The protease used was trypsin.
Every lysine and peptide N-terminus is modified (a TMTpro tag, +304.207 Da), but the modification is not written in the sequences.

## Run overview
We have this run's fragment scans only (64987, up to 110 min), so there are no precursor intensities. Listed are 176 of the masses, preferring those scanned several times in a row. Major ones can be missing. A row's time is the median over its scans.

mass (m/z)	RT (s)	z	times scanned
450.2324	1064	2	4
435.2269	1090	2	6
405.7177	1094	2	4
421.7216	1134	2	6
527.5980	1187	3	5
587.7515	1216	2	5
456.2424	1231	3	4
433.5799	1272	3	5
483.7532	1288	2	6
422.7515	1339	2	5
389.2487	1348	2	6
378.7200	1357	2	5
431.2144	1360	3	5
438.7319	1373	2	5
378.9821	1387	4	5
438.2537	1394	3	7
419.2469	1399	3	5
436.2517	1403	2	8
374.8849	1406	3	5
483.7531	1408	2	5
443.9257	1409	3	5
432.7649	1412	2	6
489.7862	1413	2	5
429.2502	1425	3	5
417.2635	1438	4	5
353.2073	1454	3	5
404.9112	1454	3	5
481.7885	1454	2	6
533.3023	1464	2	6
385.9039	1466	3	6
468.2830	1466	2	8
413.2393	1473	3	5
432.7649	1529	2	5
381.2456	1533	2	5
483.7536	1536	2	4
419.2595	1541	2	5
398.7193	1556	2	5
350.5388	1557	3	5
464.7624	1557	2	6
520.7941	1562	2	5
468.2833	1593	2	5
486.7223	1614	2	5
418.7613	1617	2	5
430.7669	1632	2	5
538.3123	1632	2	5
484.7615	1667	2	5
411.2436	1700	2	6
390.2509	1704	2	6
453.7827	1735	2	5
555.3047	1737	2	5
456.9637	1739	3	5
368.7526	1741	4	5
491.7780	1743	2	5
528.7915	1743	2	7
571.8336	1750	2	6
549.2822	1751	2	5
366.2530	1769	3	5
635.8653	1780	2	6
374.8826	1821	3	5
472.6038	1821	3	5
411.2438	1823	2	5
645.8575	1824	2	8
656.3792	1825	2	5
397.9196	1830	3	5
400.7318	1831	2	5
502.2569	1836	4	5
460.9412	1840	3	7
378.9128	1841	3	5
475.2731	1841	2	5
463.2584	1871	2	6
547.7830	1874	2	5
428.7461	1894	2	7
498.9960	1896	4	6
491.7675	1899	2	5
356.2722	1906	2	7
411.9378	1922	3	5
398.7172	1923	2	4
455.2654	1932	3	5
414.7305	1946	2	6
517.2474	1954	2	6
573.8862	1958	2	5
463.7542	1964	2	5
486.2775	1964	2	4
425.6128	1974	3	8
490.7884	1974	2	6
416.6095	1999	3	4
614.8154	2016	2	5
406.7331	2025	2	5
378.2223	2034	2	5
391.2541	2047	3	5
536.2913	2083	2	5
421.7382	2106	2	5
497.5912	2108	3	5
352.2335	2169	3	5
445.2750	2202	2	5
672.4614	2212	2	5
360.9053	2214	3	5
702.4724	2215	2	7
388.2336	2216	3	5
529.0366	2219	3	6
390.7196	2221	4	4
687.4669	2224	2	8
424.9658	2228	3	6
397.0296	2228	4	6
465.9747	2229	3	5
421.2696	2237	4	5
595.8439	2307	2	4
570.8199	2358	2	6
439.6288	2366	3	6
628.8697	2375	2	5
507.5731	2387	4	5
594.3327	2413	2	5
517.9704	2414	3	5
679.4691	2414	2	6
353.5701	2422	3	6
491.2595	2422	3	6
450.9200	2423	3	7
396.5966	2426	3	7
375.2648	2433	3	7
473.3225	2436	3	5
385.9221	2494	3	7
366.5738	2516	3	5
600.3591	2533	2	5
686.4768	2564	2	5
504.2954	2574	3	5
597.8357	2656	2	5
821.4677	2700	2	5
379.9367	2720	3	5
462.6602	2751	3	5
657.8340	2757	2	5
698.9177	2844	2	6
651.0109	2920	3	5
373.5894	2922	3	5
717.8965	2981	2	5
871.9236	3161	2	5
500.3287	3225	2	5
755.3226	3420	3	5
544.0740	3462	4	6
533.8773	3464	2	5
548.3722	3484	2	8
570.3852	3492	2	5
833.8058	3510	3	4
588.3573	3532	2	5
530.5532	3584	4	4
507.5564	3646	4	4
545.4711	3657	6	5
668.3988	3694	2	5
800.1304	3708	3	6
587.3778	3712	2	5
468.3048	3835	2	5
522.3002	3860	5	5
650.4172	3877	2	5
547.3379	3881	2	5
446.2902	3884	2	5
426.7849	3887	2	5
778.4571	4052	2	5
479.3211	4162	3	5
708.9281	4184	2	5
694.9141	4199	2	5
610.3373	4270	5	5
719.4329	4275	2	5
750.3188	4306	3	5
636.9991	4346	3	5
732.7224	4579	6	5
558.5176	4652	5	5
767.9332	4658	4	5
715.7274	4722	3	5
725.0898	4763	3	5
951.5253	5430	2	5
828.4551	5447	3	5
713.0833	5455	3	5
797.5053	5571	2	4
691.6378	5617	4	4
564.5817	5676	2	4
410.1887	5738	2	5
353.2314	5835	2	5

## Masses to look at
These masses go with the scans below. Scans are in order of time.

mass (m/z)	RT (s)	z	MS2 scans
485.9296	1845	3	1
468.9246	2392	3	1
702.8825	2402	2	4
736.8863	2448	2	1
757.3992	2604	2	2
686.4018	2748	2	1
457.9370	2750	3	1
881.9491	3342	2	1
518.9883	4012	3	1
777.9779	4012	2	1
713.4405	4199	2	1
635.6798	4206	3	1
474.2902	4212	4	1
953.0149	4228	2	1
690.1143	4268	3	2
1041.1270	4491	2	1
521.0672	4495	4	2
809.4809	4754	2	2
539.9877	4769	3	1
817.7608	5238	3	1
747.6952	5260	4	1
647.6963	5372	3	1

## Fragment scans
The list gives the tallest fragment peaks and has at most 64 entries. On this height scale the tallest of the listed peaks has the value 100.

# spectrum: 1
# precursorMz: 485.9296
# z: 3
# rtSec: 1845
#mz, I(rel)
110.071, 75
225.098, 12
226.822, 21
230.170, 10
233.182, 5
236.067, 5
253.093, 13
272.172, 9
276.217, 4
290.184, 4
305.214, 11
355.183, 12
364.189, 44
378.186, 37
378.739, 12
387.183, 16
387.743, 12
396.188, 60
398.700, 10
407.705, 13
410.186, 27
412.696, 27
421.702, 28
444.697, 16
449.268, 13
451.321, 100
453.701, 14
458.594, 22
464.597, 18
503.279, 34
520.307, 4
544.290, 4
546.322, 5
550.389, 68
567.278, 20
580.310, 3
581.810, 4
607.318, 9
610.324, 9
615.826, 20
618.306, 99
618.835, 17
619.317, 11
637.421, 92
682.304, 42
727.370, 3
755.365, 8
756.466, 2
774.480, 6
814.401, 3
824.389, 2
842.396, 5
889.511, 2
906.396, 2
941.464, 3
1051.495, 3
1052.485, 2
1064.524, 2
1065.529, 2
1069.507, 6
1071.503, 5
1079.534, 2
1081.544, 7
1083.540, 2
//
Annotation:
y1: 451.32
b3-64: 618.31
y3: 637.42
imm H: 110.07
y2: 550.39
b3: 682.30
b2-64: 503.28
b4(2+): 410.19
b2: 567.28
p-64(3+): 464.60
b5-18(2+): 444.70
b5(2+): 453.70
int. DH: 253.09
y4-18(2+): 378.74
y4(2+): 387.74
int. HS: 225.10
whole tag: 305.21
b4-64: 755.37
y4: 774.48
b5-64: 842.40
b6-64: 941.46
y5: 889.51
y4-18: 756.47
b5: 906.40
Leading candidate: M(+15.99)DDHSVK (0.99)

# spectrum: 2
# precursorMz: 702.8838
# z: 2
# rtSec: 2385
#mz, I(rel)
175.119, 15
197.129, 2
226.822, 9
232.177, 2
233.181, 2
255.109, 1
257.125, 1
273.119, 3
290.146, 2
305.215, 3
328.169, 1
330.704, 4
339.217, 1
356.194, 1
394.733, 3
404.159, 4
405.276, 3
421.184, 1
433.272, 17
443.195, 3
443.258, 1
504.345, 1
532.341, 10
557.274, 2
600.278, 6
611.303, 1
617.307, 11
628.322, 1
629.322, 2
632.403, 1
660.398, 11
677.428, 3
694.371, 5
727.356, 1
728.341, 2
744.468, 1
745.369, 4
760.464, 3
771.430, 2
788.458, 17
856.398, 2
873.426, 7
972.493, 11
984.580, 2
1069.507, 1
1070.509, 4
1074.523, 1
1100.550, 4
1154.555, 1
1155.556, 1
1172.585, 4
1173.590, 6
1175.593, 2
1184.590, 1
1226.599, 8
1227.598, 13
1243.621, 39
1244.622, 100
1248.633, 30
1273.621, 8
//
Annotation:
b1: 433.27
b4: 788.46
y1: 175.12
y8: 972.49
b3: 660.40
y5: 617.31
b2: 532.34
y7: 873.43
y5-17: 600.28
p-17(2+): 694.37
y6: 745.37
y3-17: 404.16
int. PVMD: 443.20
a4: 760.46
whole tag: 305.22
a1: 405.28
y2-17: 273.12
b6: 984.58
y2: 290.15
y7-17: 856.40
y6-17: 728.34
b4-17: 771.43
a2: 504.35
y3: 421.18
int. PVM: 328.17
y6-18: 727.36
a3: 632.40
int. VQQ: 356.19
Leading candidate: QVQQPVMDR (0.99)

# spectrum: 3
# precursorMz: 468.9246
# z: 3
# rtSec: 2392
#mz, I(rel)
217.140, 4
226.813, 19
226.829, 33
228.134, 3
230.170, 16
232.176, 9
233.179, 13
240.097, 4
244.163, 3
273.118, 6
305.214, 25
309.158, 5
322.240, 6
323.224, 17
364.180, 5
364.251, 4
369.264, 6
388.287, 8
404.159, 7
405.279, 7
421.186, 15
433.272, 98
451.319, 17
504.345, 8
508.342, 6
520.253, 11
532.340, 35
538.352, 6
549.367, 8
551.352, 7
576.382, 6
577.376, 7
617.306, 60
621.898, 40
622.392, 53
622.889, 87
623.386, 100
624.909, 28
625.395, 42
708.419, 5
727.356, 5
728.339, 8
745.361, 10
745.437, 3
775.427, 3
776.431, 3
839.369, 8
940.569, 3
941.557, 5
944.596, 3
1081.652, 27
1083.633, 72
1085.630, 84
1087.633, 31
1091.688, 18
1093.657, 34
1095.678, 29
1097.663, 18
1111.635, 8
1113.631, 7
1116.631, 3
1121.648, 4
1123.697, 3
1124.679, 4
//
The same neutral mass as scan 2, in a different charge state and at about the same time. The peaks in common include that scan's b1, b2, y3, y5 and y6.
Annotation:
b1: 433.27
y5: 617.31
b2: 532.34
whole tag: 305.21
y3: 421.19
y4: 520.25
y6: 745.36
y6-17: 728.34
a2: 504.35
a1: 405.28
y3-17: 404.16
y2-17: 273.12
y6-18(2+): 364.18
y6-18: 727.36
y5(2+): 309.16
Leading candidate: QVQQPVMDR (0.99)

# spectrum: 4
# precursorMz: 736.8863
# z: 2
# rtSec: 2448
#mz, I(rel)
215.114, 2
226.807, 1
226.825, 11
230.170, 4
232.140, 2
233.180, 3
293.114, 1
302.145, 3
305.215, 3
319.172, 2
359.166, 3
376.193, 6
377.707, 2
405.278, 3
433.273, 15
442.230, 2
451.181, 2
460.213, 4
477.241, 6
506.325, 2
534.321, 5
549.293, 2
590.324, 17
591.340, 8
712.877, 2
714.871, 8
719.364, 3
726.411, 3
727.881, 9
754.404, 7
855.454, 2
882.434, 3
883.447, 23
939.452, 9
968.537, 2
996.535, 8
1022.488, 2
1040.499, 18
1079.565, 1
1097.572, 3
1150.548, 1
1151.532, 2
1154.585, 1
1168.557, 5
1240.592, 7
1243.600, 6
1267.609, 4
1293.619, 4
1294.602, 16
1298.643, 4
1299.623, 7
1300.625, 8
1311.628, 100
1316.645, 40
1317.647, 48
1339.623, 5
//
Annotation:
b5: 883.45
y10: 1040.50
y6: 590.32
b1: 433.27
y9: 939.45
p-18(2+): 727.88
b6: 996.54
b3: 591.34
b4: 754.40
y5: 477.24
y4: 376.19
b2: 534.32
y5-17: 460.21
b10: 1298.64
y7: 719.36
a1: 405.28
b7: 1097.57
y8: 882.43
y4-17: 359.17
y3-17: 302.15
a4: 726.41
whole tag: 305.22
int. TGYE: 451.18
a5: 855.45
y2: 232.14
y10-18: 1022.49
a6: 968.54
y2-17: 215.11
a2: 506.33
y3: 319.17
b7-18: 1079.57
Leading candidate: QTGYEITGSGR (0.99)

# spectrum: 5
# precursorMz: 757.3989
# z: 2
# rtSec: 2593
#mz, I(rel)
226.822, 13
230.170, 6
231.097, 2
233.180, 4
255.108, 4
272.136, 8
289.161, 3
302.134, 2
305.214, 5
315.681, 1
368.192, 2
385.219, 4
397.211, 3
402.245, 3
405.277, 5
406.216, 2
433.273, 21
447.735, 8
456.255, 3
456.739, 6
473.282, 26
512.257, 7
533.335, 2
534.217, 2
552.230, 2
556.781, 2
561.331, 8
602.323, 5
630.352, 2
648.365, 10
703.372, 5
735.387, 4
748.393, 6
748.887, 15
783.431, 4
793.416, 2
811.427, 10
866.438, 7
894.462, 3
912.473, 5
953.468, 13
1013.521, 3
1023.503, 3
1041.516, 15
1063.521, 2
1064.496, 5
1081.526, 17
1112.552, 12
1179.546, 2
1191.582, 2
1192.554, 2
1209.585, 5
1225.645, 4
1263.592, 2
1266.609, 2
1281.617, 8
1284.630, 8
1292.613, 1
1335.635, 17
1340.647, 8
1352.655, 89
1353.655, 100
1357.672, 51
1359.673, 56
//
Annotation:
y4: 473.28
b1: 433.27
y9: 1081.53
b6: 1041.52
p-17(2+): 748.89
y8: 953.47
b7: 1112.55
b3: 648.37
b4: 811.43
b2: 561.33
y2-17: 272.14
y7: 866.44
p-18(2+): 748.39
b5: 912.47
y5: 602.32
y6: 703.37
a1: 405.28
y9-17: 1064.50
whole tag: 305.21
y3-17: 385.22
b8: 1225.65
a4: 783.43
y2: 289.16
y3: 402.25
y4-17: 456.26
b5-18: 894.46
a6: 1013.52
b6-18: 1023.50
a2: 533.34
b3-18: 630.35
y9-18: 1063.52
int. TEA: 302.13
b4-18: 793.42
Leading candidate: QQSYTEALNR (0.99)

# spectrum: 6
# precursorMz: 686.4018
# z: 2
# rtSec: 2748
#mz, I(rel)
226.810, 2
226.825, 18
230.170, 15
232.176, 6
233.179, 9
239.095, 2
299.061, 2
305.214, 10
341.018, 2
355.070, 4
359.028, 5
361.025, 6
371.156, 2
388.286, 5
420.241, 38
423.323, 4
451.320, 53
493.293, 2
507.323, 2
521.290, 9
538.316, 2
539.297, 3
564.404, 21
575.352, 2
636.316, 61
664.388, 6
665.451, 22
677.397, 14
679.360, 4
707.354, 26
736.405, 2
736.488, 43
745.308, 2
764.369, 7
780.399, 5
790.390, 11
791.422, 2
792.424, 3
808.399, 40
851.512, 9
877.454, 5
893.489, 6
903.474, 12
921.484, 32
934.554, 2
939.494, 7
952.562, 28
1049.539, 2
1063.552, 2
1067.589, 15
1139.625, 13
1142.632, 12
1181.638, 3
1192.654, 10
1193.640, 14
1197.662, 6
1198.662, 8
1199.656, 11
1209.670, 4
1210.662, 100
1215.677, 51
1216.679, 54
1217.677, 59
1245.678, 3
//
Annotation:
b3: 636.32
y1: 451.32
y4: 736.49
b5: 808.40
b1: 420.24
b6: 921.48
y6: 952.56
b4: 707.35
y3: 665.45
y2: 564.40
p-18(2+): 677.40
b6-18: 903.47
b5-18: 790.39
whole tag: 305.21
b2: 521.29
y5: 851.51
a6: 893.49
a4: 679.36
a2: 493.29
y6-18: 934.55
Leading candidate: DTDATLK (0.99)

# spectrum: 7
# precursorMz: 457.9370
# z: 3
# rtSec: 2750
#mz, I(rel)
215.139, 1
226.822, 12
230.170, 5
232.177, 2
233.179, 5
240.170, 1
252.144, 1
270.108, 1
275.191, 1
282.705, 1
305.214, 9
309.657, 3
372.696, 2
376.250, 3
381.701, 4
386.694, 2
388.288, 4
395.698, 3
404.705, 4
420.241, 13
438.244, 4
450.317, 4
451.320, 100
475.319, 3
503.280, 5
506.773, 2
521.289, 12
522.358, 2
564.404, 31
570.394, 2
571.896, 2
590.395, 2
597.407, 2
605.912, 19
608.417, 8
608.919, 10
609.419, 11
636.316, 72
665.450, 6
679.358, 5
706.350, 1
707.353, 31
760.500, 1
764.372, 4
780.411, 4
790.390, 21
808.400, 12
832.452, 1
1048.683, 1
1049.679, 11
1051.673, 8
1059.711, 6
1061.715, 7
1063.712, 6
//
Same neutral mass as scan 6, at another charge and at about the same time. Shared peaks include scan 6's b1, b2, b3, b4, b5, y1, y2 and y3.
Annotation:
y1: 451.32
b3: 636.32
y2: 564.40
b4: 707.35
b5-18: 790.39
b1: 420.24
b5: 808.40
b2: 521.29
whole tag: 305.21
y3: 665.45
a4: 679.36
b2-18: 503.28
a5: 780.41
y2(2+): 282.71
int. TL: 215.14
Leading candidate: DTDATLK (0.99)

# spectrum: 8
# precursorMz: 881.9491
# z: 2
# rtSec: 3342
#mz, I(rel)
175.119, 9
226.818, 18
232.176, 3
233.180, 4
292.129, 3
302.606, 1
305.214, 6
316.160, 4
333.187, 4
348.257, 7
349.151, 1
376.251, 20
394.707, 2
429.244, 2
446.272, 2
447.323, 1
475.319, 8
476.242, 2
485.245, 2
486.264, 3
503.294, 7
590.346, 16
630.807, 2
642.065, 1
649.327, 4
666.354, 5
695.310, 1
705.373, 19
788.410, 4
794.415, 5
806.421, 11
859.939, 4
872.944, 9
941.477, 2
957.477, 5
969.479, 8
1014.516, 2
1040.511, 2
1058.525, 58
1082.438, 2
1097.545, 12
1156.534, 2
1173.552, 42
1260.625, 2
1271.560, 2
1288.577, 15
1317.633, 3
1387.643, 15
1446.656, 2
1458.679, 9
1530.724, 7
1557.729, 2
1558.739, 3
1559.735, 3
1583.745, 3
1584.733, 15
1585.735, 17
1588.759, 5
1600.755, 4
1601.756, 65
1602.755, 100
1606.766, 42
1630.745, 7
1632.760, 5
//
Annotation:
y9: 1058.53
y10: 1173.55
b1: 376.25
b4: 705.37
b3: 590.35
y12: 1387.64
y11: 1288.58
b7: 1097.55
b5: 806.42
p-18(2+): 872.94
y1: 175.12
b6: 969.48
b2: 475.32
a1: 348.26
y5: 503.29
whole tag: 305.21
y7: 794.42
y8: 957.48
y6: 666.35
y6-17: 649.33
b5-18: 788.41
y3: 333.19
y3-17: 316.16
b9: 1317.63
int. YQ: 292.13
y5-17: 486.26
y11-17: 1271.56
y9-18: 1040.51
y4: 446.27
y10-17: 1156.53
y4-17: 429.24
a2: 447.32
int. QYG: 349.15
Leading candidate: AVDDTYQYGLSAR (0.99)

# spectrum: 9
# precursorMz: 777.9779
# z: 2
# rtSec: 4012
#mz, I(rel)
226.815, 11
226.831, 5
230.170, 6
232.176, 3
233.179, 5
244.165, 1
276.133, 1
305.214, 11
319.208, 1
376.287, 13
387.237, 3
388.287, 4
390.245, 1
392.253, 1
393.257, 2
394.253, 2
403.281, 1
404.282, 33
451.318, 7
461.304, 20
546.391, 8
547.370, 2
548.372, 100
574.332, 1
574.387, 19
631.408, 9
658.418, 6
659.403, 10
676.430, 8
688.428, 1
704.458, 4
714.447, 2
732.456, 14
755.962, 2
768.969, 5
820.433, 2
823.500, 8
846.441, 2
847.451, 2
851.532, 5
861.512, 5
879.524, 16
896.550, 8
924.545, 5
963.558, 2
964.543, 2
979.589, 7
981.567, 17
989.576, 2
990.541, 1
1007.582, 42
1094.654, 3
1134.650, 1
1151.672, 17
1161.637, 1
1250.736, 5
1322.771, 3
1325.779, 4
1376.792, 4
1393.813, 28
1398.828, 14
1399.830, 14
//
Annotation:
y2: 548.37
b7: 1007.58
b1: 404.28
b2: 461.30
b3: 574.39
y8: 1151.67
y6: 981.57
b6: 879.52
b5: 732.46
a1: 376.29
whole tag: 305.21
y3-17: 659.40
b4: 631.41
y3: 676.43
y4: 823.50
a3: 546.39
a7: 979.59
y1: 451.32
y3-18: 658.42
a6: 851.53
b6-18: 861.51
y5: 924.55
p-18(2+): 768.97
a5: 704.46
y7: 1094.65
b5-18: 714.45
b7-18: 989.58
y6-18: 963.56
y6-17: 964.54
y8-17: 1134.65
int. FQ: 276.13
Leading candidate: VGIGTFQPK (0.99)

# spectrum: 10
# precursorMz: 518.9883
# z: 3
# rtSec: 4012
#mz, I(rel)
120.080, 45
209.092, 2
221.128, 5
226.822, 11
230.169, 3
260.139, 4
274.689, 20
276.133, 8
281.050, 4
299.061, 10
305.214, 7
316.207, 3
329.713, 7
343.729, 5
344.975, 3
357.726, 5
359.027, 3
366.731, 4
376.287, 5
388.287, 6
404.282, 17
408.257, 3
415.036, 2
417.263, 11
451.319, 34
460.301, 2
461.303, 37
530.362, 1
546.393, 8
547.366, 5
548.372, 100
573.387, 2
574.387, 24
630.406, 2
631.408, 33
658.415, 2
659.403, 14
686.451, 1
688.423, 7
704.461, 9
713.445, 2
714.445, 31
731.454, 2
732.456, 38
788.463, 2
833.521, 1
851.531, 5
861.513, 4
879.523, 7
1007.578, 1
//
Same neutral mass as scan 9, in a different charge state and at about the same time. The peaks in common include that scan's b2, b3, b4, b5, b6, b7, y1 and y2.
Annotation:
y2: 548.37
imm F: 120.08
b5: 732.46
b2: 461.30
y1: 451.32
b4: 631.41
b5-18: 714.45
b3: 574.39
y2(2+): 274.69
b1: 404.28
y3-17: 659.40
a5: 704.46
a3: 546.39
int. FQ: 276.13
b6: 879.52
whole tag: 305.21
a1: 376.29
a6: 851.53
b6-18: 861.51
y3-18: 658.42
b7: 1007.58
y2-18: 530.36
Leading candidate: VGIGTFQPK (0.99)

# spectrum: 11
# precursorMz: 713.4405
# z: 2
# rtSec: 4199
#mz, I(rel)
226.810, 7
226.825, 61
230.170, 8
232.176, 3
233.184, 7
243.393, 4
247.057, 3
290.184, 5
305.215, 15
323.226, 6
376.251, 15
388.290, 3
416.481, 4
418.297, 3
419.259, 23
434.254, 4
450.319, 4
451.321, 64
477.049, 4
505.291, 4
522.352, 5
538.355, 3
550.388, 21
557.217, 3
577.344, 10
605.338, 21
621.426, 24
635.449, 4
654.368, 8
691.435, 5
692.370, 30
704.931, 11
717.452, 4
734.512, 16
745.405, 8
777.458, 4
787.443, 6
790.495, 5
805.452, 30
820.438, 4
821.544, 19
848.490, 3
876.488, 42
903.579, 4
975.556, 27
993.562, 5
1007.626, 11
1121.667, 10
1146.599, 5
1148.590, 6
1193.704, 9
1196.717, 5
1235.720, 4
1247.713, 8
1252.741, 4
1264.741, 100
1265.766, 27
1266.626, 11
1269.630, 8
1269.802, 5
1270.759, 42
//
Annotation:
y1: 451.32
b5: 876.49
b4: 805.45
b3: 692.37
b6: 975.56
y3: 621.43
b1: 419.26
b2: 605.34
y2: 550.39
y5: 821.54
y4: 734.51
whole tag: 305.22
p-17(2+): 704.93
y6: 1007.63
a2: 577.34
b4-18: 787.44
a4: 777.46
Leading candidate: NWSLAVK (0.99)

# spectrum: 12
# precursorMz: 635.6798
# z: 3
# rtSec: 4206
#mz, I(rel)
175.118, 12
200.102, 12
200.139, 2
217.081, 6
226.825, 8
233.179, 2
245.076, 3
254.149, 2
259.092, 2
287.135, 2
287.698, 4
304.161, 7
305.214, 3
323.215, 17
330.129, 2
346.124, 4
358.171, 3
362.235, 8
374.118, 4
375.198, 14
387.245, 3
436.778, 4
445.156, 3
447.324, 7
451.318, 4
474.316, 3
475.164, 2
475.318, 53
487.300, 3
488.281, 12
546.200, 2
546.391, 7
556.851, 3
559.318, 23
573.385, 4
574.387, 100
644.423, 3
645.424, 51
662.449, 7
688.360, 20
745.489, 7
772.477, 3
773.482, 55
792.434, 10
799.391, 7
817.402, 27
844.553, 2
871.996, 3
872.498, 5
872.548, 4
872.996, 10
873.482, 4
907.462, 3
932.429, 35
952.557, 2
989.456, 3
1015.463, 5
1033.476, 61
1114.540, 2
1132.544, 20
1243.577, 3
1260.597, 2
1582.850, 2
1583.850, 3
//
Annotation:
b3: 574.39
y9: 1033.48
b5: 773.48
b2: 475.32
b4: 645.42
y8: 932.43
y7: 817.40
y5: 559.32
y6: 688.36
y10: 1132.54
y3: 375.20
y4: 488.28
y1: 175.12
int. AQ: 200.10
b1: 362.24
a5: 745.49
a2: 447.32
y2: 304.16
a3: 546.39
y7-18: 799.39
int. TD: 217.08
y9-18: 1015.46
int. TDE: 346.12
b6: 872.55
int. DEE: 374.12
b13-18: 1583.85
int. DE: 245.08
y3-17: 358.17
whole tag: 305.21
int. DEEA: 445.16
y11-17: 1243.58
y2-17: 287.14
y10-18: 1114.54
int. TDEE: 475.16
int. EEA: 330.13
y11: 1260.60
int. EE: 259.09
a6: 844.55
Leading candidate: GLVAQVTDEEALAER (0.99)

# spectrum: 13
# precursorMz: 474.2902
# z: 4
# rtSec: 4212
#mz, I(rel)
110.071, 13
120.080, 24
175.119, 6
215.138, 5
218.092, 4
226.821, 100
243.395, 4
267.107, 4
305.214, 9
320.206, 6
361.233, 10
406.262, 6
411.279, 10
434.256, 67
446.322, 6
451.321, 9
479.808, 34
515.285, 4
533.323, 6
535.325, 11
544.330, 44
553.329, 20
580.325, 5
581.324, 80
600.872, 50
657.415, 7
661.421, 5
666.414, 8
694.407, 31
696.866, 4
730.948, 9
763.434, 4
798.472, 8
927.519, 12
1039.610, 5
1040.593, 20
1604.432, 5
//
Annotation:
b2: 581.32
b1: 434.26
y7(2+): 600.87
y6(2+): 544.33
y5(2+): 479.81
b3: 694.41
imm F: 120.08
a2: 553.33
imm H: 110.07
y6-18(2+): 535.33
y4(2+): 411.28
y9(2+): 730.95
whole tag: 305.21
a3: 666.41
y8(2+): 657.42
y1: 175.12
a1: 406.26
y5(3+): 320.21
int. LT: 215.14
int. EH: 267.11
Leading candidate: EFILEHLTKR (0.99)

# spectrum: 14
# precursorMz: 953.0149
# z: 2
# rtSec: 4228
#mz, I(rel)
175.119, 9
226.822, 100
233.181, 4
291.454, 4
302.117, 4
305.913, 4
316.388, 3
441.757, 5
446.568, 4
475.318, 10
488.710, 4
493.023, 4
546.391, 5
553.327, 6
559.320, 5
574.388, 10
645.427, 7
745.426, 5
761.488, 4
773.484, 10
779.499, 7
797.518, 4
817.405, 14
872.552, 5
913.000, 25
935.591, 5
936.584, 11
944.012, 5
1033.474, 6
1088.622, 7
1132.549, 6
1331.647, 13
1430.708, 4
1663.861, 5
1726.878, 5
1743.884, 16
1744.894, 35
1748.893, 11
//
Same neutral mass as scan 12, at another charge and at about the same time. The peaks in common include that scan's b4, b5, b6, y1, y5, y7, y9 and y10.
Annotation:
y7: 817.41
y12: 1331.65
b3: 574.39
b5: 773.48
b2: 475.32
y1: 175.12
b4: 645.43
b8: 1088.62
y9: 1033.47
y10: 1132.55
a3: 546.39
y5: 559.32
p-18(2+): 944.01
b6: 872.55
y13: 1430.71
Leading candidate: GLVAQVTDEEALAER (0.99)

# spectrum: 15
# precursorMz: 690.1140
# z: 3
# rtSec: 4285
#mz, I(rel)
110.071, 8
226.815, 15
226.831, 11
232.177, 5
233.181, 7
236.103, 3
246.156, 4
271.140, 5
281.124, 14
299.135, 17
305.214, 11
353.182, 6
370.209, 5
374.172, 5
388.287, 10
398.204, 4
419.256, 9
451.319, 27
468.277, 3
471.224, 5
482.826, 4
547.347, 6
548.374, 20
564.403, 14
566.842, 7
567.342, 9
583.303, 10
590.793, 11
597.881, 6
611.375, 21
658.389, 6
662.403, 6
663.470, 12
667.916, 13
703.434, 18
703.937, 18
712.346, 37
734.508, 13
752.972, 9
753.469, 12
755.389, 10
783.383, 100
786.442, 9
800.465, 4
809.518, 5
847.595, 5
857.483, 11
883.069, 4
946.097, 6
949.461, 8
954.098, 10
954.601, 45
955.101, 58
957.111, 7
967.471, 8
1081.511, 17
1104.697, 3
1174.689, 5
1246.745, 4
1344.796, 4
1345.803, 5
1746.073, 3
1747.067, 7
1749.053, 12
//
Annotation:
y1: 451.32
b5(2+): 611.38
b7(2+) iso1: 703.94
b7(2+): 703.43
y2: 564.40
b6(2+): 667.92
y4: 734.51
b8(2+) iso1: 753.47
y3: 663.47
whole tag: 305.21
b8(2+): 752.97
b1: 419.26
b4(2+): 547.35
b9(2+): 809.52
y5: 847.60
b3(2+): 482.83
y7: 1104.70
Leading candidate: NIKEQIAVLK (0.99)

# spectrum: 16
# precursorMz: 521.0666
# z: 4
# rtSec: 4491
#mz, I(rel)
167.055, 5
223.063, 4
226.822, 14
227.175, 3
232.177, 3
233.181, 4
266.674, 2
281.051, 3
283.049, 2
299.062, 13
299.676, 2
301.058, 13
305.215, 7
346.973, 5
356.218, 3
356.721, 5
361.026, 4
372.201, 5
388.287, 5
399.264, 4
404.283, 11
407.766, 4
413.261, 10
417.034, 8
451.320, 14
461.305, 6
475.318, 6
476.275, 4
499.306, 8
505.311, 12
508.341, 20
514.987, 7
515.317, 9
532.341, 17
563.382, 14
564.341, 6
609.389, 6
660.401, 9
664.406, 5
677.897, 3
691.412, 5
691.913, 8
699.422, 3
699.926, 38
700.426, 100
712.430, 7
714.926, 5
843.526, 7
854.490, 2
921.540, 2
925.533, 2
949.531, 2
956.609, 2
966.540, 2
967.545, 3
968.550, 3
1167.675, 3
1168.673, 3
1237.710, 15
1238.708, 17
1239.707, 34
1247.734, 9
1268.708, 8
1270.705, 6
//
Annotation:
y2: 508.34
b2: 532.34
y1: 451.32
b1: 404.28
b2-17: 515.32
b4-18: 712.43
whole tag: 305.22
b5: 843.53
y3: 609.39
y6: 854.49
b6: 956.61
Leading candidate: VQPTIILASASSTGK (0.99)

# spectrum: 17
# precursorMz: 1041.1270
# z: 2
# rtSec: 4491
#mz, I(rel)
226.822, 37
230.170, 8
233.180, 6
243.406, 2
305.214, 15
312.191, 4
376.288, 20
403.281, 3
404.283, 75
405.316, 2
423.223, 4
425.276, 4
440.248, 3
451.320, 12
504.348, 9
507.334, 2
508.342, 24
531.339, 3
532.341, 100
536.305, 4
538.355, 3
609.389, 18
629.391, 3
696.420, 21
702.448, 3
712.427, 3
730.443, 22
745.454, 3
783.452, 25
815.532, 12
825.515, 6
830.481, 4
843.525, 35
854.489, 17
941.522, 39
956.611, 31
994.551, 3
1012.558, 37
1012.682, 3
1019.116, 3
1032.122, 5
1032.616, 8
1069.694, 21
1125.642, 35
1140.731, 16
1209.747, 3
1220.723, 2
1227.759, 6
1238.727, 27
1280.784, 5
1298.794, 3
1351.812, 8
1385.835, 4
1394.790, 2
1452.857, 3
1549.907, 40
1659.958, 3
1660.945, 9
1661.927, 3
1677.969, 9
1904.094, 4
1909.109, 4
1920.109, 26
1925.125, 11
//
The same neutral mass as scan 16, at another charge and at about the same time. Recurring here: scan 16's b1, b2, b5, b6, y1, y2, y3 and y6.
Annotation:
b2: 532.34
b1: 404.28
y13: 1549.91
y7: 941.52
y8: 1012.56
y9: 1125.64
b5: 843.53
b6: 956.61
y10: 1238.73
y5: 783.45
y2: 508.34
b4: 730.44
b7: 1069.69
y4: 696.42
a1: 376.29
y3: 609.39
y6: 854.49
b8: 1140.73
whole tag: 305.21
y1: 451.32
a5: 815.53
y14: 1677.97
y14-17: 1660.95
a2: 504.35
p-17(2+): 1032.62
y11: 1351.81
b9: 1227.76
b5-18: 825.52
p-18(2+): 1032.12
b10-18: 1280.78
int. PTII: 425.28
y14-18(2+): 830.48
b11: 1385.84
int. PTI: 312.19
b9-18: 1209.75
a4: 702.45
y12: 1452.86
b10: 1298.79
y14-18: 1659.96
b4-18: 712.43
int. QPTI: 440.25
y8-18: 994.55
b3: 629.39
y10-18: 1220.72
Leading candidate: VQPTIILASASSTGK (0.99)

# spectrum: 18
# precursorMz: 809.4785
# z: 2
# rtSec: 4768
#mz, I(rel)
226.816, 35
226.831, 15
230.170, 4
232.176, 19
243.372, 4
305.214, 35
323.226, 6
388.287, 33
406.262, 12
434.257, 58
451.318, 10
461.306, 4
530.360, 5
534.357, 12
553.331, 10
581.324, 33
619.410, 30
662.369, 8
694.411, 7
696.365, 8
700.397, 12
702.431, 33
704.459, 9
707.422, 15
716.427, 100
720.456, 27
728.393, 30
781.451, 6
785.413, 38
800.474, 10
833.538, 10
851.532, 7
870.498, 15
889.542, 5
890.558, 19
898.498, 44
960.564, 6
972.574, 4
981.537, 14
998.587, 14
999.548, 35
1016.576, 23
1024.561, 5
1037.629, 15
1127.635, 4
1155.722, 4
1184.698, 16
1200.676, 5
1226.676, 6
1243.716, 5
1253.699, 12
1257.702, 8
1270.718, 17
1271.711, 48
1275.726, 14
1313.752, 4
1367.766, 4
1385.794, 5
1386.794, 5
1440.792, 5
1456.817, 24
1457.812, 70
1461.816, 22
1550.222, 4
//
Annotation:
b7(2+): 716.43
b1: 434.26
b5: 898.50
b4: 785.41
whole tag: 305.21
b6: 999.55
b2: 581.32
b3: 728.39
y3: 619.41
y4: 720.46
y6: 890.56
y8: 1184.70
b7-18(2+): 707.42
a5: 870.50
y7: 1037.63
b6-18: 981.54
a3: 700.40
int. TK: 534.36
a1: 406.26
y5: 833.54
p-18(2+): 800.47
a2: 553.33
int. GLTK: 704.46
int. KP: 530.36
Leading candidate: EFFGLTKPA (0.99)

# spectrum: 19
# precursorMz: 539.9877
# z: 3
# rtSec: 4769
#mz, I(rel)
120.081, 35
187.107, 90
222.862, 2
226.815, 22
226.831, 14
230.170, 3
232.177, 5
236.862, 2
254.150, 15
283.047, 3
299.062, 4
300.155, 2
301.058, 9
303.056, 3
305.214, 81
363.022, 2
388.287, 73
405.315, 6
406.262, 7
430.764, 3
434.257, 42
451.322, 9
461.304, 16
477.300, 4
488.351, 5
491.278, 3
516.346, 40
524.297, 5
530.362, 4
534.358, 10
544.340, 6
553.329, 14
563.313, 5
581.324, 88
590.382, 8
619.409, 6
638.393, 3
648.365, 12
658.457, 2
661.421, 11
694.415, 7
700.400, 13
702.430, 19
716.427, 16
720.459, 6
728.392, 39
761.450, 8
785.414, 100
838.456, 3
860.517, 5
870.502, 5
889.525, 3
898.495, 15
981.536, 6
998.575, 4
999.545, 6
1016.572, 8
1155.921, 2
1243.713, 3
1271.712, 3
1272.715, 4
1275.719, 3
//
Same neutral mass as scan 18, in a different charge state and at about the same time. Shared peaks include scan 18's b2, b3, b4, b5, b6, b7(2+), y3 and y4.
Annotation:
b4: 785.41
y2: 187.11
b2: 581.32
whole tag: 305.21
b1: 434.26
int. TK-18: 516.35
b3: 728.39
imm F: 120.08
b7(2+): 716.43
b5: 898.50
a2: 553.33
a3: 700.40
int. TK: 534.36
a1: 406.26
b6: 999.55
y3: 619.41
y4: 720.46
b6-18: 981.54
a5: 870.50
b2-18: 563.31
int. KP: 530.36
Leading candidate: EFFGLTKPA (0.99)

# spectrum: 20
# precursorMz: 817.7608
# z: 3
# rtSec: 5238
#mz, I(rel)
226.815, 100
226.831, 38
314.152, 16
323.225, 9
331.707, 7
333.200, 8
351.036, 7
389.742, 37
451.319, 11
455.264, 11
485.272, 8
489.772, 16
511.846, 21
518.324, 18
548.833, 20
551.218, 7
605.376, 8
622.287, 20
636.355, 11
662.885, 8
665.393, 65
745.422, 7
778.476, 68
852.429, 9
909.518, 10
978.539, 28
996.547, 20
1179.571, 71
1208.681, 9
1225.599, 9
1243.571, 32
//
Annotation:
y10-64: 1179.57
b5: 778.48
b4: 665.39
y10: 1243.57
b7-18: 978.54
y10(2+): 622.29
b7: 996.55
b3: 518.32
b6: 909.52
y7-64: 852.43
Leading candidate: GVGFLMSLVPETSQHQ(+0.98)LM(+15.99)R (0.50) / GVGFLMSLVPETSQ(+0.98)HQLM(+15.99)R (0.35) / anything else (0.15)

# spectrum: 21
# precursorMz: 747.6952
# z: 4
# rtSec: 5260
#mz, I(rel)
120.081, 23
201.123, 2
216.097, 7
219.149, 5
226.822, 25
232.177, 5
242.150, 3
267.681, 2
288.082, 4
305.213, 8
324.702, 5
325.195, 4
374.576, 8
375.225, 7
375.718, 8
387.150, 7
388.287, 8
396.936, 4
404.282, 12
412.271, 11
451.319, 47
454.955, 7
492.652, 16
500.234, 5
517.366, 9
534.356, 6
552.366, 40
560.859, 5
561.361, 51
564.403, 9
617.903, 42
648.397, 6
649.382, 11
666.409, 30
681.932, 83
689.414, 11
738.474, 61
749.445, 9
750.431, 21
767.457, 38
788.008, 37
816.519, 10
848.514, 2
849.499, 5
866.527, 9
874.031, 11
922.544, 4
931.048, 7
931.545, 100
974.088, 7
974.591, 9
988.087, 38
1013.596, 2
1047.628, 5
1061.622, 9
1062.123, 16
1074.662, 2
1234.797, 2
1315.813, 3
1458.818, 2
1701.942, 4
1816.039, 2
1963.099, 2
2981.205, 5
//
Annotation:
b12(2+): 931.55
b7(2+): 681.93
b8(2+): 738.47
b5(2+): 561.36
y1: 451.32
b6(2+): 617.90
y2: 552.37
y4: 767.46
b13(2+): 988.09
b9(2+): 788.01
y3: 666.41
imm F: 120.08
y4-17: 750.43
b14(2+) iso1: 1062.12
b1: 404.28
y3-17: 649.38
b11(2+): 874.03
b4: 689.41
b10(2+): 816.52
y5: 866.53
b14(2+): 1061.62
b2: 517.37
y4-18: 749.45
whole tag: 305.21
y4-17(2+): 375.72
int. VGDD: 387.15
y4-18(2+): 375.23
int. TN: 216.10
y3-18: 648.40
y2-18: 534.36
y5-17: 849.50
y3-18(2+): 324.70
y3-17(2+): 325.20
b12-18(2+): 922.54
int. GDD: 288.08
int. IQ: 242.15
int. VT: 201.12
y6: 1013.60
y2-18(2+): 267.68
b6: 1234.80
y5-18: 848.51
Leading candidate: VLGDKIQLVGDDLFVTNTK (0.99)

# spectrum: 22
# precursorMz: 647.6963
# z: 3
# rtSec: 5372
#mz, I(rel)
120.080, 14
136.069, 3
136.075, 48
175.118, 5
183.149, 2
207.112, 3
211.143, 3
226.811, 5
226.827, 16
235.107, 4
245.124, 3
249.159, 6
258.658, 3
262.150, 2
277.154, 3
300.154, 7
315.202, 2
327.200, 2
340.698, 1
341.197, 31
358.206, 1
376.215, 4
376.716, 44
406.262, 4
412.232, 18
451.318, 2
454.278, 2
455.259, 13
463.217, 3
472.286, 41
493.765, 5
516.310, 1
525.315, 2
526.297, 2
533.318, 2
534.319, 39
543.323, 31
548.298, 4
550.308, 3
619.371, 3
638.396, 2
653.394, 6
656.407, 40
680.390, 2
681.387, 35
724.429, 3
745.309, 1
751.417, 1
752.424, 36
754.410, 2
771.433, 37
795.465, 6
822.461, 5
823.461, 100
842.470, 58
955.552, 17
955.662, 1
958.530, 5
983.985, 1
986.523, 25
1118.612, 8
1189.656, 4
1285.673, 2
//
Annotation:
b5: 823.46
y8: 842.47
imm Y: 136.08
y4: 472.29
y6: 656.41
b2: 534.32
y7: 771.43
b4: 752.42
b3: 681.39
y5: 543.32
b6: 986.52
y9: 955.55
imm F: 120.08
y4-17: 455.26
y10: 1118.61
int. LAD: 300.15
int. YL-28: 249.16
a5: 795.47
a3: 653.39
y1: 175.12
a6: 958.53
b1: 406.26
y11: 1189.66
int. AY: 235.11
int. YL: 277.15
int. PL: 211.14
int. YLAD: 463.22
a4: 724.43
int. AY-28: 207.11
y2-17: 245.12
int. PL-28: 183.15
y5-17: 526.30
y4-18: 454.28
b9: 1285.67
y2: 262.15
y5-18: 525.32
y7-17: 754.41
y6-18: 638.40
b2-18: 516.31
y3-17: 358.21
Leading candidate: TQFAAYLADLAPLSR (0.99)

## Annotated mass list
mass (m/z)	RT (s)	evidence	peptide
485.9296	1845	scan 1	M(+15.99)DDHSVK
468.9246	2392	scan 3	QVQQPVMDR
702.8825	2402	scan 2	QVQQPVMDR
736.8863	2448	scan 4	QTGYEITGSGR
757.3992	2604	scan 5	QQSYTEALNR
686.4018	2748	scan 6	DTDATLK
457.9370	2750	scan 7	DTDATLK
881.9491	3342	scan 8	AVDDTYQYGLSAR
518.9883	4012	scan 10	VGIGTFQPK
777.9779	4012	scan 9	VGIGTFQPK
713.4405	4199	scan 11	NWSLAVK
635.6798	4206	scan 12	GLVAQVTDEEALAER
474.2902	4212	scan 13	EFILEHLTKR
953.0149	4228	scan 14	GLVAQVTDEEALAER
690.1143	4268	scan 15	NIKEQIAVLK
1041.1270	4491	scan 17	VQPTIILASASSTGK
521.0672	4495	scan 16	VQPTIILASASSTGK
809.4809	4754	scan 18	EFFGLTKPA
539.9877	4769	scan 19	EFFGLTKPA
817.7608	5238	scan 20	GVGFLMSLVPETSQHQ(+0.98)LM(+15.99)R (uncertain)
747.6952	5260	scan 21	VLGDKIQLVGDDLFVTNTK
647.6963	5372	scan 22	TQFAAYLADLAPLSR